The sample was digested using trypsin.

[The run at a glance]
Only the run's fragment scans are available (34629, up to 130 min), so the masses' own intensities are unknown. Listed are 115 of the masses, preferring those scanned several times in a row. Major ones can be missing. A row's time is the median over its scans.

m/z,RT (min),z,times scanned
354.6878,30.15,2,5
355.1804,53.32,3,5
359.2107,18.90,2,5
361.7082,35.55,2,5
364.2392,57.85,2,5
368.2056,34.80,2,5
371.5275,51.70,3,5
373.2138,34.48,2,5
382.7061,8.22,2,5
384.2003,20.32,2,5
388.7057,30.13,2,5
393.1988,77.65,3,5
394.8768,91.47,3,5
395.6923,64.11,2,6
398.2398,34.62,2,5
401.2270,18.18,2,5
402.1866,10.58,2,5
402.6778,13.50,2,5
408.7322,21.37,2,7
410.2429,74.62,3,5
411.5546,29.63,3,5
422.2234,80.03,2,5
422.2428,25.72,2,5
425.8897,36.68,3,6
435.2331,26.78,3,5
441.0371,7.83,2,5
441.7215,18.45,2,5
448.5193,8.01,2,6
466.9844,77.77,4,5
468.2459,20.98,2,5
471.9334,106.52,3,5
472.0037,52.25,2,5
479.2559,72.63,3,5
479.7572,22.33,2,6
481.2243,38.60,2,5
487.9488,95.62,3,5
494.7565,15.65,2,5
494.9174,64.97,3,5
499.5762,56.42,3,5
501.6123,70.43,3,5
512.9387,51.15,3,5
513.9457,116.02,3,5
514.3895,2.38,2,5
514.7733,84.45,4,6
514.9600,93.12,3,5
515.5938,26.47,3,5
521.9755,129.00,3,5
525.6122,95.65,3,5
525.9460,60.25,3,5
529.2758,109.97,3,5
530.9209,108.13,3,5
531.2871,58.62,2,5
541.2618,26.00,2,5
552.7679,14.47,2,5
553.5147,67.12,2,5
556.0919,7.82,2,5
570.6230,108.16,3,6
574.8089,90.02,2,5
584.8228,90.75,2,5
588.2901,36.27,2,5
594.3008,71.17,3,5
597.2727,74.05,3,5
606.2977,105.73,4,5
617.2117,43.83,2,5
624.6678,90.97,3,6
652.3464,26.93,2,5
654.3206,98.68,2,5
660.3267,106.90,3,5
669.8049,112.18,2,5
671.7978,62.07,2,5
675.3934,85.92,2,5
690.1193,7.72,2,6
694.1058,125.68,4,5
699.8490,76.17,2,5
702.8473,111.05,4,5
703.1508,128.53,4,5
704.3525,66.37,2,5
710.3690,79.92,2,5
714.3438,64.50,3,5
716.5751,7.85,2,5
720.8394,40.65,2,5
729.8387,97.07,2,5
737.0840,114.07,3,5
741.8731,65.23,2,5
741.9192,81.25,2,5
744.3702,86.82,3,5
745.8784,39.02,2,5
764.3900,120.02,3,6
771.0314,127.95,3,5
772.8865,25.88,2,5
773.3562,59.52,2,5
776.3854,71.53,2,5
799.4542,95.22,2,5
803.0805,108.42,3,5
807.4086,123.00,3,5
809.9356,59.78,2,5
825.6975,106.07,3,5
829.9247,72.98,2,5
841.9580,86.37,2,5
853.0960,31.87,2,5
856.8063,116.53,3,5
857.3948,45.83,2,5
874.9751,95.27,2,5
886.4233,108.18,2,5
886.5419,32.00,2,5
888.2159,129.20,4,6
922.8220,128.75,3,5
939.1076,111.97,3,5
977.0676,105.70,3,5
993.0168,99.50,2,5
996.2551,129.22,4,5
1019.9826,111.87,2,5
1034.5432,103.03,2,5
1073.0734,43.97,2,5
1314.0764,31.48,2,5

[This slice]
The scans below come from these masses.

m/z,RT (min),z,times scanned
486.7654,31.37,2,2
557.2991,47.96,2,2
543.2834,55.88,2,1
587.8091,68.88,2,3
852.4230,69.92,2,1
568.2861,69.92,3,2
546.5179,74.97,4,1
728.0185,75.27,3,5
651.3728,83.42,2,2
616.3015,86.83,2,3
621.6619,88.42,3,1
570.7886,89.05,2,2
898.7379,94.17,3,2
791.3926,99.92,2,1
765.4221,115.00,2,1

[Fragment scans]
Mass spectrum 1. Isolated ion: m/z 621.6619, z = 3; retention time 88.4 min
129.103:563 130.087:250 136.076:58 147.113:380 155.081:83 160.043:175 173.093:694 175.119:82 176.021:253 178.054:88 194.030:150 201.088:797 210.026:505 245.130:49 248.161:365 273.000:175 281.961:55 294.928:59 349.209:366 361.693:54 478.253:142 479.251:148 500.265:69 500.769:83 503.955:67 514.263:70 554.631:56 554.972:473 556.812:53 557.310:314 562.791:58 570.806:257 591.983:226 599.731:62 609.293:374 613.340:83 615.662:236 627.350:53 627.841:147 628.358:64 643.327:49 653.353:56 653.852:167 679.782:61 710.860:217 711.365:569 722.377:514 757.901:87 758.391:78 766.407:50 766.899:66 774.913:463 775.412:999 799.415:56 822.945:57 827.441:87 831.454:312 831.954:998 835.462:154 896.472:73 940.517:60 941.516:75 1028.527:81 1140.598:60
Match: none found
Part of the spectrum fits: AEIKDRENALIMETTK [z=3] - y1 147.113, b2 201.088, y2 248.161, y3 349.209, y4 478.253, y5 609.293, y6 722.377, y7 835.462, b10 1140.598

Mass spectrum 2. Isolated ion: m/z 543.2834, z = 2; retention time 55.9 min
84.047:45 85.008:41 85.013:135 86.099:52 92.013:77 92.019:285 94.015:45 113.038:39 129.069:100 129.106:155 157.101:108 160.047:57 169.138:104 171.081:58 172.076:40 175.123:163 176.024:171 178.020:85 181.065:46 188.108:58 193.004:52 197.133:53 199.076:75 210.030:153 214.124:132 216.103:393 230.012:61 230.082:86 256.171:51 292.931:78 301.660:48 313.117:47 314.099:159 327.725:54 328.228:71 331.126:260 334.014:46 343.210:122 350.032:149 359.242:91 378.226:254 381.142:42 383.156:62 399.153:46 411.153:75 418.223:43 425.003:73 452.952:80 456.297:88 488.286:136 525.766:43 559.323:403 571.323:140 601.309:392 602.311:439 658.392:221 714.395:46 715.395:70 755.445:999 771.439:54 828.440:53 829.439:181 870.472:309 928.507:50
Match: TNDPVAEAIR
Reliability: 0.99
Peak identities: b3-H2O 313.117, b3-NH3 314.099, b3 331.126, y3 359.242, y7 2+ 378.226, b4-NH3 411.153, y4 488.286, y5 559.323, y6 658.392, y7 755.445, y8 870.472

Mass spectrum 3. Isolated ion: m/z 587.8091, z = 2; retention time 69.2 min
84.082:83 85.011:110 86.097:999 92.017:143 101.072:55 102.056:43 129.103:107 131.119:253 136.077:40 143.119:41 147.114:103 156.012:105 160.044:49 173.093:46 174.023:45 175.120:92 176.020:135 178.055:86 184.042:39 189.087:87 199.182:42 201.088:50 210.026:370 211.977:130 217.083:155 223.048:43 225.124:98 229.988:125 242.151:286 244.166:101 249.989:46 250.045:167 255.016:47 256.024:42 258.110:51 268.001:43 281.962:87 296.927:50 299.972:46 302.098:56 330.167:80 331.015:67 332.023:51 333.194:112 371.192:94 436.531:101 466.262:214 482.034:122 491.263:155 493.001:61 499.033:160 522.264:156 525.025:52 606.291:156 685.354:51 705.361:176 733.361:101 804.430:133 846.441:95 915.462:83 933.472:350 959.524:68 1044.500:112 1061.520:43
Match: IQEVVDGTWK
Reliability: 0.99
Peak identities: imm. K-NH3 84.082, imm. L/I 86.097, imm. Q 101.072, imm. E 102.056, y1-H2O 129.103, y1 147.114, b2-NH3 225.124, b2 242.151, int QE 258.110, y2 333.194, b3 371.192, y4 491.263, y9-H2O 2+ 522.264, y5 606.291, y6 705.361, y7 804.430, y8-H2O 915.462, y8 933.472, y9-NH3 1044.500

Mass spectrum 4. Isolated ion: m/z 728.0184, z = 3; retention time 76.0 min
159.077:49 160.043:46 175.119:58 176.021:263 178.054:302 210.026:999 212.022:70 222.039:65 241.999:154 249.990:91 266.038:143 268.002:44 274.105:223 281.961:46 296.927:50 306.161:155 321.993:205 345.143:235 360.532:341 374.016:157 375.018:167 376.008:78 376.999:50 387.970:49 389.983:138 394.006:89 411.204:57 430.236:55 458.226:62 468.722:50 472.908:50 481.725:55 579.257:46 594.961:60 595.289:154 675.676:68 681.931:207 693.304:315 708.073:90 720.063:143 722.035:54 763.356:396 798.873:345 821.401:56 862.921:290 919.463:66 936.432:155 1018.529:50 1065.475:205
Match: SADALKAPTYVEDKNSGEMR
Reliability: 0.99
Peak identities: b2 159.077, y1 175.119, b3 274.105, y2 306.161, b4 345.143, y7 2+ 411.204, a5 430.236, b5 458.226, y8 2+ 468.722, y5 579.257, y6 693.304, y13 2+ 763.356, y14 2+ 798.873, y7 821.401, y15 2+ 862.921, y16 2+ 919.463, y8 936.432, b10 1018.529, y9 1065.475

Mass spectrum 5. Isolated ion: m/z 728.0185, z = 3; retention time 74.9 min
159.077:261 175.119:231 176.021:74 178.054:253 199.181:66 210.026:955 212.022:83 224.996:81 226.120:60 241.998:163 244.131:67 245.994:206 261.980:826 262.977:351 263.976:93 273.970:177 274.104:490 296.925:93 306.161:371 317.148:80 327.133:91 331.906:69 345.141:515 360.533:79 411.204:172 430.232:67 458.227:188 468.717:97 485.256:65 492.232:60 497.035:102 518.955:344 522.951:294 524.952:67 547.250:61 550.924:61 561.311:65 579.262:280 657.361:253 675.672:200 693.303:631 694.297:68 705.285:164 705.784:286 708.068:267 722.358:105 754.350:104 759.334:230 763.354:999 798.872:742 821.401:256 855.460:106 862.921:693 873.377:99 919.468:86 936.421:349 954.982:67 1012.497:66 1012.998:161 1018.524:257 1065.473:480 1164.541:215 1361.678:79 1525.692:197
Same precursor as scan 4. Recurring here: scan 4's y7 2+, y8, y8 2+, y9, y13 2+, y14 2+, y15 2+ and y16 2+.
Match: SADALKAPTYVEDKNSGEMR
Reliability: 0.99
Peak identities: b2 159.077, y1 175.119, int DK 244.131, b3 274.104, y2 306.161, a4 317.148, b4-H2O 327.133, b4 345.141, y7 2+ 411.204, a5 430.232, b5 458.227, y8 2+ 468.717, y4 492.232, y5 579.262, b7 657.361, y6 693.303, parent-NH3 3+ 722.358, y13-H2O 2+ 754.350, y13 2+ 763.354, y14 2+ 798.872, y7 821.401, b9 855.460, y15 2+ 862.921, y16 2+ 919.468, y8 936.421, y17 2+ 954.982, y18 2+ 1012.497, b10 1018.524, y9 1065.473, y10 1164.541, b13 1361.678, y13 1525.692

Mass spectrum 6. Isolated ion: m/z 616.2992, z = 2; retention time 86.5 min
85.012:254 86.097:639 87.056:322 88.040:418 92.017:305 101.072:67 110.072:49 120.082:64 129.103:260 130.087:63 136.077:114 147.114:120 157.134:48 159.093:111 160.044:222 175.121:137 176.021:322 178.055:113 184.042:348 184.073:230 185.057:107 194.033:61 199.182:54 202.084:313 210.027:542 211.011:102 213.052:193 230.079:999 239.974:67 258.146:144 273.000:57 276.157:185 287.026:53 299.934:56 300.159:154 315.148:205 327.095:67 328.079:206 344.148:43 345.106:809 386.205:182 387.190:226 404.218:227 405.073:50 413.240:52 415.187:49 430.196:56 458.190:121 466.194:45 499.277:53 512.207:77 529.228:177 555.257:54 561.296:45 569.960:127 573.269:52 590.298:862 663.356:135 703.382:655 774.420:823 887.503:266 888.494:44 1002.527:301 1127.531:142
Match: NDDLAIWQEK
Reliability: 0.99
Peak identities: imm. L/I 86.097, a1 87.056, imm. D 88.040, imm. Q 101.072, y1-H2O 129.103, y1-NH3 130.087, y1 147.114, imm. W 159.093, a2 202.084, b2-NH3 213.052, b2 230.079, y2-H2O 258.146, y2 276.157, int DLA 300.159, int WQ 315.148, b3-H2O 327.095, b3-NH3 328.079, int DDL 344.148, b3 345.106, y3-H2O 386.205, y3-NH3 387.190, y3 404.218, int DLAI 413.240, int DDLA 415.187, a4 430.196, b4 458.190, b5-NH3 512.207, b5 529.228, y4-NH3 573.269, y4 590.298, y5 703.382, y6 774.420, y7 887.503, y8 1002.527

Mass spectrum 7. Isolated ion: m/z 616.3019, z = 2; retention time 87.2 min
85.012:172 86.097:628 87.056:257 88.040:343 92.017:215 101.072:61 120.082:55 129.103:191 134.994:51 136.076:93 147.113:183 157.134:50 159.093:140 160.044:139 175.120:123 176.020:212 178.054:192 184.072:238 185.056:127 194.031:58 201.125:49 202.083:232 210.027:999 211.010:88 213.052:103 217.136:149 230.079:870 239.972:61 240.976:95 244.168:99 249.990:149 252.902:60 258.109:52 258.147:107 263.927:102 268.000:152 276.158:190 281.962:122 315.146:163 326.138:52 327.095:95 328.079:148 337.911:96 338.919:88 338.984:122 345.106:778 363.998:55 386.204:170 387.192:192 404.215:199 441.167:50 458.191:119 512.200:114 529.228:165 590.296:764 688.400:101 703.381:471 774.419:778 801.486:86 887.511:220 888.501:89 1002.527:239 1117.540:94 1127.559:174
The same precursor as scan 6. The peaks in common include scan 6's y1, y2, y3, y4, y5, y6, y7 and y8.
Match: NDDLAIWQEK
Reliability: 0.99
Peak identities: imm. L/I 86.097, a1 87.056, imm. D 88.040, imm. Q 101.072, y1-H2O 129.103, y1 147.113, imm. W 159.093, a2 202.083, b2-NH3 213.052, b2 230.079, int QE 258.109, y2-H2O 258.147, y2 276.158, int WQ 315.146, b3-H2O 327.095, b3-NH3 328.079, b3 345.106, y3-H2O 386.204, y3-NH3 387.192, y3 404.215, b4-NH3 441.167, b4 458.191, b5-NH3 512.200, b5 529.228, y4 590.296, y5 703.381, y6 774.419, y7 887.511, y8 1002.527

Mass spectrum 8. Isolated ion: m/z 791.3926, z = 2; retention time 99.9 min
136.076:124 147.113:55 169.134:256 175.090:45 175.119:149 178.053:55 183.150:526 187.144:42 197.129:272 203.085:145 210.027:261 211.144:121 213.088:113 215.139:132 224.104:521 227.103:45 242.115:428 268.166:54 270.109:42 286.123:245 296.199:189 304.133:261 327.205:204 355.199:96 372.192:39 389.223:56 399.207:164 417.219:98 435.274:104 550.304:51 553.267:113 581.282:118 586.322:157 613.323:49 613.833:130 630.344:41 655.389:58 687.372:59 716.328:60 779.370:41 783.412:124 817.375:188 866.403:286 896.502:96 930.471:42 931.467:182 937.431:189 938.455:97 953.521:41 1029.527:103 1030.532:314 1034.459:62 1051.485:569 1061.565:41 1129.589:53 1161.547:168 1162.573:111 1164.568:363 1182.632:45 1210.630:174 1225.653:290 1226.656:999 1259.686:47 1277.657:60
Match: MATLLNASNDDFIR with an M+1 precursor
Reliability: 0.99
Peak identities: a2 175.090, y1 175.119, b2 203.085, b3-H2O 286.123, b3 304.133, a4 389.223, b4-H2O 399.207, b4 417.219, y3 435.274, y4 550.304, y6 779.370, y7 866.403, y8 937.431, y9-NH3 1034.459, y9 1051.485, y10 1164.568, y11 1277.657

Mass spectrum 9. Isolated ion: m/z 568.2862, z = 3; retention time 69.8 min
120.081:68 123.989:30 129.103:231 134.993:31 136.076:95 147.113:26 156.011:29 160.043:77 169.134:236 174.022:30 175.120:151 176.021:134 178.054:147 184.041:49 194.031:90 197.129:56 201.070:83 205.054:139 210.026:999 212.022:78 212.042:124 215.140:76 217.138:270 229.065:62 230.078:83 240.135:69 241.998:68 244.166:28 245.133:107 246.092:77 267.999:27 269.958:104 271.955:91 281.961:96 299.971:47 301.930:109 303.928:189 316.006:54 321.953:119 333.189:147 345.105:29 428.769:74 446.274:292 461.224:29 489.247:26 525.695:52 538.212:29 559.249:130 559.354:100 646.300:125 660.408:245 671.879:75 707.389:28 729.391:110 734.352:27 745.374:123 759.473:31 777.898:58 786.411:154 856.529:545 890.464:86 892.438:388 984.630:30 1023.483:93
Match: MNDNDEKPVTIITGR
Reliability: 0.99
Peak identities: y1 175.120, b2-NH3 229.065, b2 246.092, y3 333.189, int DND 345.105, y8 2+ 428.769, y4 446.274, y5 559.354, y6 660.408, y12 2+ 671.879, y13 2+ 729.391, y7 759.473, y14-NH3 2+ 777.898, y14 2+ 786.411, y8 856.529, y9 984.630

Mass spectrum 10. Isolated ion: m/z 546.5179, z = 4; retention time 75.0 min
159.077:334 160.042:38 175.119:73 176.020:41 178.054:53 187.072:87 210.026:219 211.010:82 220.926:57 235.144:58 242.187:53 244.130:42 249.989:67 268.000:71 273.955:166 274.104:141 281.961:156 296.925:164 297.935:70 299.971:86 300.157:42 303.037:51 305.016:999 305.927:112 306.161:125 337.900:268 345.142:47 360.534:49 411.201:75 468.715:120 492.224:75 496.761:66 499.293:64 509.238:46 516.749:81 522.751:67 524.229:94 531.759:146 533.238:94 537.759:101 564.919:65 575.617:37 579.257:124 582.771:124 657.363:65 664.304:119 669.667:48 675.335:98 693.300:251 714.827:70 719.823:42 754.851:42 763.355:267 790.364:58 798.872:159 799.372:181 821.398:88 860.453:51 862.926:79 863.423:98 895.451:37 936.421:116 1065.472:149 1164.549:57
Match: SADALKAPTYVEDKNSGEMR with an M+1 precursor
Reliability: 0.99
Peak identities: b2 159.077, y1 175.119, int AD 187.072, int LK 242.187, int DK 244.130, b3 274.104, int DAL 300.157, y2 306.161, b4 345.142, y7 2+ 411.201, y8 2+ 468.715, y4 492.224, y13 3+ 509.238, y9-H2O 2+ 524.229, y9 2+ 533.238, y15 3+ 575.617, y5 579.257, y10 2+ 582.771, b7 657.363, y11 2+ 664.304, y18 3+ 675.335, y6 693.300, y12 2+ 714.827, y13-NH3 2+ 754.851, y13 2+ 763.355, y14-NH3 2+ 790.364, y14 2+ 798.872, y14 2+ iso1 799.372, y7 821.398, y15 2+ 862.926, y15 2+ iso1 863.423, y8 936.421, y9 1065.472, y10 1164.549

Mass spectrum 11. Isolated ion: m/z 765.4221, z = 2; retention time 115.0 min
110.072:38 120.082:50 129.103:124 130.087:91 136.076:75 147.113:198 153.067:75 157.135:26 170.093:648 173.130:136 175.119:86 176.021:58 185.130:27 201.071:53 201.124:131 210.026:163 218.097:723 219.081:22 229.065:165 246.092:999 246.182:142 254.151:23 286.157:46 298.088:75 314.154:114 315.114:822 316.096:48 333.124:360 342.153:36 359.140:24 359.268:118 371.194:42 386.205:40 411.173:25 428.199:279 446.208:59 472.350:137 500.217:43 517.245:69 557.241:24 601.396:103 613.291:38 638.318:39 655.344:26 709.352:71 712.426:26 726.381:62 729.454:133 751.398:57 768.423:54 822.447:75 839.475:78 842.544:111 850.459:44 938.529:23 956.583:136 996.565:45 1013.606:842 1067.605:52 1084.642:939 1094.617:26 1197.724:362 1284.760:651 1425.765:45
Match: NMSLAGNLQELLVK
Reliability: 0.99
Peak identities: y1-H2O 129.103, y1-NH3 130.087, y1 147.113, int LA-CO 157.135, int SL-CO 173.130, int LA 185.130, int MS-H2O 201.071, int SL 201.124, a2 218.097, int MS 219.081, b2-NH3 229.065, b2 246.092, y2 246.182, b3-H2O 315.114, b3-NH3 316.096, b3 333.124, y3 359.268, int LQE 371.194, b4-H2O 428.199, b4 446.208, y4 472.350, b5-NH3 500.217, b5 517.245, b6-NH3 557.241, y5 601.396, y6-NH3 712.426, y6 729.454, y7 842.544, y8 956.583, y9 1013.606, y10-NH3 1067.605, y10 1084.642, y11 1197.724, y12 1284.760

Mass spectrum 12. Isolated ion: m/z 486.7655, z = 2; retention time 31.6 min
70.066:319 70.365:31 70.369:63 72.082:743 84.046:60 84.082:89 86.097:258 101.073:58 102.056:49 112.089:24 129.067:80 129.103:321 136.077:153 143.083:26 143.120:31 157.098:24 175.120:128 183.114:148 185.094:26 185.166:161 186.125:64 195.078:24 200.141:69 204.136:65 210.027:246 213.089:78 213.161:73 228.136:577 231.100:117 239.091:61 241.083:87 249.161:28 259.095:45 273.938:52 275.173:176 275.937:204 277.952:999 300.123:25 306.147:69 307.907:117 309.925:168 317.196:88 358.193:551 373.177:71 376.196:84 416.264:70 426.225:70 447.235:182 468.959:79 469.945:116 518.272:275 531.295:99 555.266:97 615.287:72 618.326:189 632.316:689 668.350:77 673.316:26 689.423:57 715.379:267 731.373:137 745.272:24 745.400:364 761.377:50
Match: GAVLNAASNR
Reliability: 0.99
Peak identities: imm. V 72.082, imm. L/I 86.097, a2 101.073, imm. R-NH3 112.089, b2 129.067, y1 175.120, a3 200.141, b3 228.136, y3 376.196, y4 447.235, y5 518.272, y6-NH3 615.287, y6 632.316, y7 745.400
Apparently also in the isolation window: EEPSDVAAR [z=2] - b2 259.095, y3 317.196, y4 416.264, y5 531.295, y6 618.326, y7 715.379

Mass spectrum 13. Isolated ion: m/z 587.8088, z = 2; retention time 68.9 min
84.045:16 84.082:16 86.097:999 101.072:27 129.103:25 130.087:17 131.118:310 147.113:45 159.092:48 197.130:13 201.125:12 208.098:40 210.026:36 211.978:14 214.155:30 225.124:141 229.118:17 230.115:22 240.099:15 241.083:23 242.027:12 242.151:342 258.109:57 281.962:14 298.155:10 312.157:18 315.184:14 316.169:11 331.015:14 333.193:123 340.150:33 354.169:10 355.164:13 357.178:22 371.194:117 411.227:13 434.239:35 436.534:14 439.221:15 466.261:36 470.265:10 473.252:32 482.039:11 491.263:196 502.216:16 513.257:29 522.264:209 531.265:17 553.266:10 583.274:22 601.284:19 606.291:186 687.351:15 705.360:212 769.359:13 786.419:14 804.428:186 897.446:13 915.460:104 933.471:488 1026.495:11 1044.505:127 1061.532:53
Same precursor as scan 3 and at about the same time. The peaks in common include that scan's b3, y1, y2, y4, y5, y6, y7 and y8.
Match: IQEVVDGTWK
Reliability: 0.99
Peak identities: imm. E-H2O 84.045, imm. K-NH3 84.082, imm. L/I 86.097, imm. Q 101.072, y1-H2O 129.103, y1-NH3 130.087, y1 147.113, imm. W 159.092, int EV-CO 201.125, a2 214.155, b2-NH3 225.124, int EV 229.118, int QE-CO 230.115, int QE-H2O 240.099, b2 242.151, int QE 258.109, y2-H2O 315.184, y2-NH3 316.169, y2 333.193, b3-NH3 354.169, int QEV 357.178, b3 371.194, y3 434.239, b4 470.265, y4-H2O 473.252, y4 491.263, y9-H2O 2+ 522.264, y9 2+ 531.265, y5 606.291, y6-H2O 687.351, y6 705.360, y7-H2O 786.419, y7 804.428, y8-H2O 915.460, y8 933.471, y9-NH3 1044.505, y9 1061.532

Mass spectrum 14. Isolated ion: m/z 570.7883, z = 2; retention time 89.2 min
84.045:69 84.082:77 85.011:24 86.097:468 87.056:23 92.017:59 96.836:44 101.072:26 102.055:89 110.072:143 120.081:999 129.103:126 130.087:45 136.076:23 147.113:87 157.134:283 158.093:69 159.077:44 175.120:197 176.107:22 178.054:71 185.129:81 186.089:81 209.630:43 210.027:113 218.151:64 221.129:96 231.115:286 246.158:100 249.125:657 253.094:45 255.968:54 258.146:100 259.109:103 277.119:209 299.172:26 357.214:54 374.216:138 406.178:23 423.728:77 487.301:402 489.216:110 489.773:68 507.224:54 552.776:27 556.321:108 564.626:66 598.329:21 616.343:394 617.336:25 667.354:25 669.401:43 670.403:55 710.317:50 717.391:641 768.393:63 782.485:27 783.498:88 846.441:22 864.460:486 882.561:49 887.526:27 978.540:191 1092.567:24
Match: EFFTELQAR
Reliability: 0.99
Peak identities: imm. E-H2O 84.045, imm. L/I 86.097, imm. Q 101.072, a1 102.055, imm. F 120.081, y1-NH3 158.093, y1 175.120, y2 246.158, a2 249.125, b2-H2O 259.109, b2 277.119, y3 374.216, b3-H2O 406.178, y7-H2O 2+ 423.728, y4 487.301, b4-H2O 507.224, y5-H2O 598.329, y5 616.343, y6 717.391, y7 864.460

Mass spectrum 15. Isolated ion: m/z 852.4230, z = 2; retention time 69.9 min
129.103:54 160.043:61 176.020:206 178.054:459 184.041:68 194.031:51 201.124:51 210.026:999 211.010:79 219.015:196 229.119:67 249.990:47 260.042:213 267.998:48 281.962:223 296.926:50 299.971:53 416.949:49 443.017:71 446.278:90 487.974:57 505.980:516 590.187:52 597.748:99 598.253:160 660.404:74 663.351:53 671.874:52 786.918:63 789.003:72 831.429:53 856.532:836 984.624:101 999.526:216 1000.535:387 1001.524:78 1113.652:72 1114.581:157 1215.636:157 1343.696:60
Match: MNDNDEKPVTIITGR with an M+1 precursor
Reliability: 0.80
Runners-up: something else - 0.20
Peak identities: y4 446.278, b5 590.187, y6 660.404, y12-NH3 2+ 663.351, y12 2+ 671.874, y8 856.532, y9 984.624, y10 1113.652

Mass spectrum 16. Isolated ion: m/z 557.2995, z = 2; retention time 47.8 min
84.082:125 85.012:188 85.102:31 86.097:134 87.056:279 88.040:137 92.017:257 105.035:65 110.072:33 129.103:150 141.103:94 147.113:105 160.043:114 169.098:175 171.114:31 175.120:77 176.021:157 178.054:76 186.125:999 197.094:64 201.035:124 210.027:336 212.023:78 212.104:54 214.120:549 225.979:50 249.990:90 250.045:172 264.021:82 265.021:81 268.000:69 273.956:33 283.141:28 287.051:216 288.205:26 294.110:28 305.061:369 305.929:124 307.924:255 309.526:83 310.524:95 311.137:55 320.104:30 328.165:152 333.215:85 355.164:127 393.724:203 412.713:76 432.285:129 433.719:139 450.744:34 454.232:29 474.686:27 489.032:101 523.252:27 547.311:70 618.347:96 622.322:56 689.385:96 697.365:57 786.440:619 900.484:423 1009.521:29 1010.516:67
Match: NVNPAADVSVK
Reliability: 0.99
Peak identities: imm. K-NH3 84.082, a1 87.056, imm. D 88.040, y1-H2O 129.103, int PA-CO 141.103, y1 147.113, int PA 169.098, a2 186.125, b2-NH3 197.094, int NP 212.104, b2 214.120, int NPA 283.141, b3-NH3 311.137, b3 328.165, y3 333.215, int PAAD 355.164, y8 2+ 393.724, y4 432.285, y9 2+ 450.744, int PAADV 454.232, y5 547.311, y6 618.347, y7 689.385, y8 786.440, y9 900.484

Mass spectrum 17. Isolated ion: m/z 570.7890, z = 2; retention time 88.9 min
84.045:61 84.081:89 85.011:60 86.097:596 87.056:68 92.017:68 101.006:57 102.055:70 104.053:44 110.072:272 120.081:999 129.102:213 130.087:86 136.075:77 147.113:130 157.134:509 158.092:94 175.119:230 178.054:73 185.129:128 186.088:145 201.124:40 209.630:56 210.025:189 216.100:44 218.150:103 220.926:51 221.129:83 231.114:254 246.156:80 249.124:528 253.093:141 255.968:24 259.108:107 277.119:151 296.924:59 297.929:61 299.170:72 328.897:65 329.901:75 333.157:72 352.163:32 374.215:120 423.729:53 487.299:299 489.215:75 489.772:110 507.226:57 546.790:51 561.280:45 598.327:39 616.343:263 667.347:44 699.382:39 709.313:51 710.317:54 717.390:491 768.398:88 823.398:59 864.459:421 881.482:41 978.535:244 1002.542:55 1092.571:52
Same precursor as scan 14 and at about the same time. Recurring here: scan 14's b2, y1, y2, y3, y4, y5, y6 and y7.
Match: EFFTELQAR
Reliability: 0.99
Peak identities: imm. E-H2O 84.045, imm. L/I 86.097, a1 102.055, imm. F 120.081, y1-NH3 158.092, y1 175.119, y2 246.156, a2 249.124, b2-H2O 259.108, b2 277.119, y3 374.215, y7-H2O 2+ 423.729, y4 487.299, b4-H2O 507.226, y5-H2O 598.327, y5 616.343, y6-H2O 699.382, y6 717.390, y7 864.459

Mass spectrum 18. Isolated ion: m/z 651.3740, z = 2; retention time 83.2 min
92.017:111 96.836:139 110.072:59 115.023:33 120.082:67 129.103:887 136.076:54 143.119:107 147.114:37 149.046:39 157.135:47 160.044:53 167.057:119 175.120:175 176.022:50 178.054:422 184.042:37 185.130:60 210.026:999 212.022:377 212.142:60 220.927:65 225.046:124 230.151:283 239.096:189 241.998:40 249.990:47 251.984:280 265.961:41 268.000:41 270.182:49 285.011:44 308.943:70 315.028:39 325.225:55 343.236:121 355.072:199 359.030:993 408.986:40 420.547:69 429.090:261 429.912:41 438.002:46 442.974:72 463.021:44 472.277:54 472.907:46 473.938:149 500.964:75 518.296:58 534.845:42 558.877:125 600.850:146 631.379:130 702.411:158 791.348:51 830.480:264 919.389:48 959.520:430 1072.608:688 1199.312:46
Match: TKLEQAIELTR
Reliability: 0.99
Peak identities: y1 175.120, b2-H2O 212.142, b2 230.151, b3-H2O 325.225, b3 343.236, b4 472.277, y4 518.296, y10 2+ 600.850, y5 631.379, y6 702.411, y7 830.480, y8 959.520, y9 1072.608

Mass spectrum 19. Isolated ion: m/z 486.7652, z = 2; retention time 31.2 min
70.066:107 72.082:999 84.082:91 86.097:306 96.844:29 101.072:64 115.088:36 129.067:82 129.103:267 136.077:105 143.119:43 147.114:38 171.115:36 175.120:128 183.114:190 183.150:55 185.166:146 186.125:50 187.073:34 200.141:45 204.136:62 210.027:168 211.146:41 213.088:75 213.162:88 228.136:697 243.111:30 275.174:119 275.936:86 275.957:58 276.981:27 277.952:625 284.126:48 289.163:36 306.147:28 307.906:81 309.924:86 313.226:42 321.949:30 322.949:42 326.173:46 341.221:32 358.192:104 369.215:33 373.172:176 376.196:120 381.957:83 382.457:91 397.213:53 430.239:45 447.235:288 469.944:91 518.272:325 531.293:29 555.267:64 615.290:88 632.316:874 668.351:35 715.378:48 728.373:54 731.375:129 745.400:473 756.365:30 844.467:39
Same precursor as scan 12 and at about the same time. The peaks in common include scan 12's b2, b3, y1, y3, y4, y5, y6 and y7.
Match: GAVLNAASNR
Reliability: 0.99
Peak identities: imm. V 72.082, imm. L/I 86.097, a2 101.072, b2 129.067, int AV-CO 143.119, int AV 171.115, y1 175.120, int VL-CO 185.166, a3 200.141, int VL 213.162, b3 228.136, y2 289.163, a4 313.226, b4 341.221, y3 376.196, y4 447.235, y5 518.272, y6-NH3 615.290, y6 632.316, y7-NH3 728.373, y7 745.400, y8 844.467

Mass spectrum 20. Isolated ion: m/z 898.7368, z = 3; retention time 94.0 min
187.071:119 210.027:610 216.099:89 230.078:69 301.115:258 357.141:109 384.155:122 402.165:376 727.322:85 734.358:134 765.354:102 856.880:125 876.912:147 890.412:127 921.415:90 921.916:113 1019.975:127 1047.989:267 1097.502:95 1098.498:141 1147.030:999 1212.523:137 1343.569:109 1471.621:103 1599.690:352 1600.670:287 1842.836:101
Match: ADNTPTGPVELGAQMDYAEHEGTYK
Reliability: 0.99
Peak identities: b2 187.071, int NT 216.099, int DN 230.078, b3 301.115, b4-H2O 384.155, b4 402.165, y12-H2O 2+ 727.322, y6 734.358, y15 2+ 856.880, y16 2+ 921.415, y16 2+ iso1 921.916, y19 2+ 1047.989, y9 1097.502, y20 2+ 1098.498, y21 2+ 1147.030, y10 1212.523, y11 1343.569, y12 1471.621, y14 1599.690

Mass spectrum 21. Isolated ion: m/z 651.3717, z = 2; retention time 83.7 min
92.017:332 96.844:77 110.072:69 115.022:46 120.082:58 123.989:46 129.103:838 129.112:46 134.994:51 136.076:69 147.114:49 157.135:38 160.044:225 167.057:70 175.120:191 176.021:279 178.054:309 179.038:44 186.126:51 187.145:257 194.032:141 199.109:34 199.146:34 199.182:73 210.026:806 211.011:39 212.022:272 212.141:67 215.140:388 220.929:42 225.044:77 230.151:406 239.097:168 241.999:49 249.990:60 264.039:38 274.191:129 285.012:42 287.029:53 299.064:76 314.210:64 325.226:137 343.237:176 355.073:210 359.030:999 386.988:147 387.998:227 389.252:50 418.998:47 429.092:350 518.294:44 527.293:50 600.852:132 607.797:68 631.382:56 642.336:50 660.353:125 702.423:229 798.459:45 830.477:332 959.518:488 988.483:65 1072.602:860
The same precursor as scan 18. Shared peaks include that scan's y1, y4, y5, y6, y7, y8, y9 and y10 2+.
Match: TKLEQAIELTR
Reliability: 0.90
Peak identities: y1 175.120, b2-H2O 212.141, b2 230.151, b3-H2O 325.226, b3 343.237, y3 389.252, y4 518.294, y10 2+ 600.852, y5 631.382, y6 702.423, y7 830.477, y8 959.518, y9 1072.602

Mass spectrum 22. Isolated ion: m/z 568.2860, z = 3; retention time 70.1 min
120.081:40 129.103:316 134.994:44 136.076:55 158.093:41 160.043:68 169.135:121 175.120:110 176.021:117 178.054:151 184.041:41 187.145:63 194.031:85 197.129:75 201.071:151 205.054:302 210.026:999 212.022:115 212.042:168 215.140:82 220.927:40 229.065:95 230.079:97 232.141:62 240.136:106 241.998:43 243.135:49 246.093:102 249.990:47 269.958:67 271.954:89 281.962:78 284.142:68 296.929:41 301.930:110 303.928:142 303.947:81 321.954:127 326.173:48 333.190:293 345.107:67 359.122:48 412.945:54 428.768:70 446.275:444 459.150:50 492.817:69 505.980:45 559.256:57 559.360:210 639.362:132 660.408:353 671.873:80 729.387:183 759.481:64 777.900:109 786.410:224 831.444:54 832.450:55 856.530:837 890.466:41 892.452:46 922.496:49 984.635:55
Same precursor as scan 9 and at about the same time. The peaks in common include scan 9's y6, y7, y8, y8 2+, y9, y12 2+, y13 2+ and y14 2+.
Match: MNDNDEKPVTIITGR
Reliability: 0.99
Peak identities: y1-NH3 158.093, int PV-CO 169.135, y1 175.120, int TI-CO 187.145, int PV 197.129, int TI 215.140, b2-NH3 229.065, int ND 230.079, y2 232.141, b2 246.093, y3 333.190, int DND 345.107, int NDE 359.122, y8 2+ 428.768, y4 446.275, int NDND 459.150, y9 2+ 492.817, y5 559.360, y6 660.408, y12 2+ 671.873, y13 2+ 729.387, y7 759.481, y14-NH3 2+ 777.900, y14 2+ 786.410, y8 856.530, y9 984.635

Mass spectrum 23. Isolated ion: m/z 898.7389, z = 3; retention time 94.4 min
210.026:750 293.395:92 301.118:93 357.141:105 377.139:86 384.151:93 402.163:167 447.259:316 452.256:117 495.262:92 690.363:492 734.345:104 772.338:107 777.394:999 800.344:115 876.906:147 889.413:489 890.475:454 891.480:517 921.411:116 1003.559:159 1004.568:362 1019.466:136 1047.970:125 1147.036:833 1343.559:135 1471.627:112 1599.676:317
Same precursor as scan 20 and at about the same time. Shared peaks include scan 20's b4, y6, y11, y12, y14, y16 2+, y19 2+ and y21 2+.
Match: ADNTPTGPVELGAQMDYAEHEGTYK
Reliability: 0.90
Peak identities: b3 301.118, b4-H2O 384.151, b4 402.163, int PTGPV 452.256, y6 734.345, y14 2+ 800.344, y16 2+ 921.411, y18 2+ 1019.466, y19 2+ 1047.970, y21 2+ 1147.036, y11 1343.559, y12 1471.627, y14 1599.676

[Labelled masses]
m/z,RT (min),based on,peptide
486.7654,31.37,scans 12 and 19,GAVLNAASNR
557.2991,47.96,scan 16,NVNPAADVSVK
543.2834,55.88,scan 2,TNDPVAEAIR
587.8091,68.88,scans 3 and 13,IQEVVDGTWK
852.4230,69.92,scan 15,MNDNDEKPVTIITGR with an M+1 precursor (uncertain)
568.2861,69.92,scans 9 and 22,MNDNDEKPVTIITGR
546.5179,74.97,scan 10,SADALKAPTYVEDKNSGEMR with an M+1 precursor
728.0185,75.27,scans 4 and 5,SADALKAPTYVEDKNSGEMR
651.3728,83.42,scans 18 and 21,TKLEQAIELTR
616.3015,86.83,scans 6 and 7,NDDLAIWQEK
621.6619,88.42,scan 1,unknown
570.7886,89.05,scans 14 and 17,EFFTELQAR
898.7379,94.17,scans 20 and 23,ADNTPTGPVELGAQMDYAEHEGTYK
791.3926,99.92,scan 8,MATLLNASNDDFIR with an M+1 precursor
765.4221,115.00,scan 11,NMSLAGNLQELLVK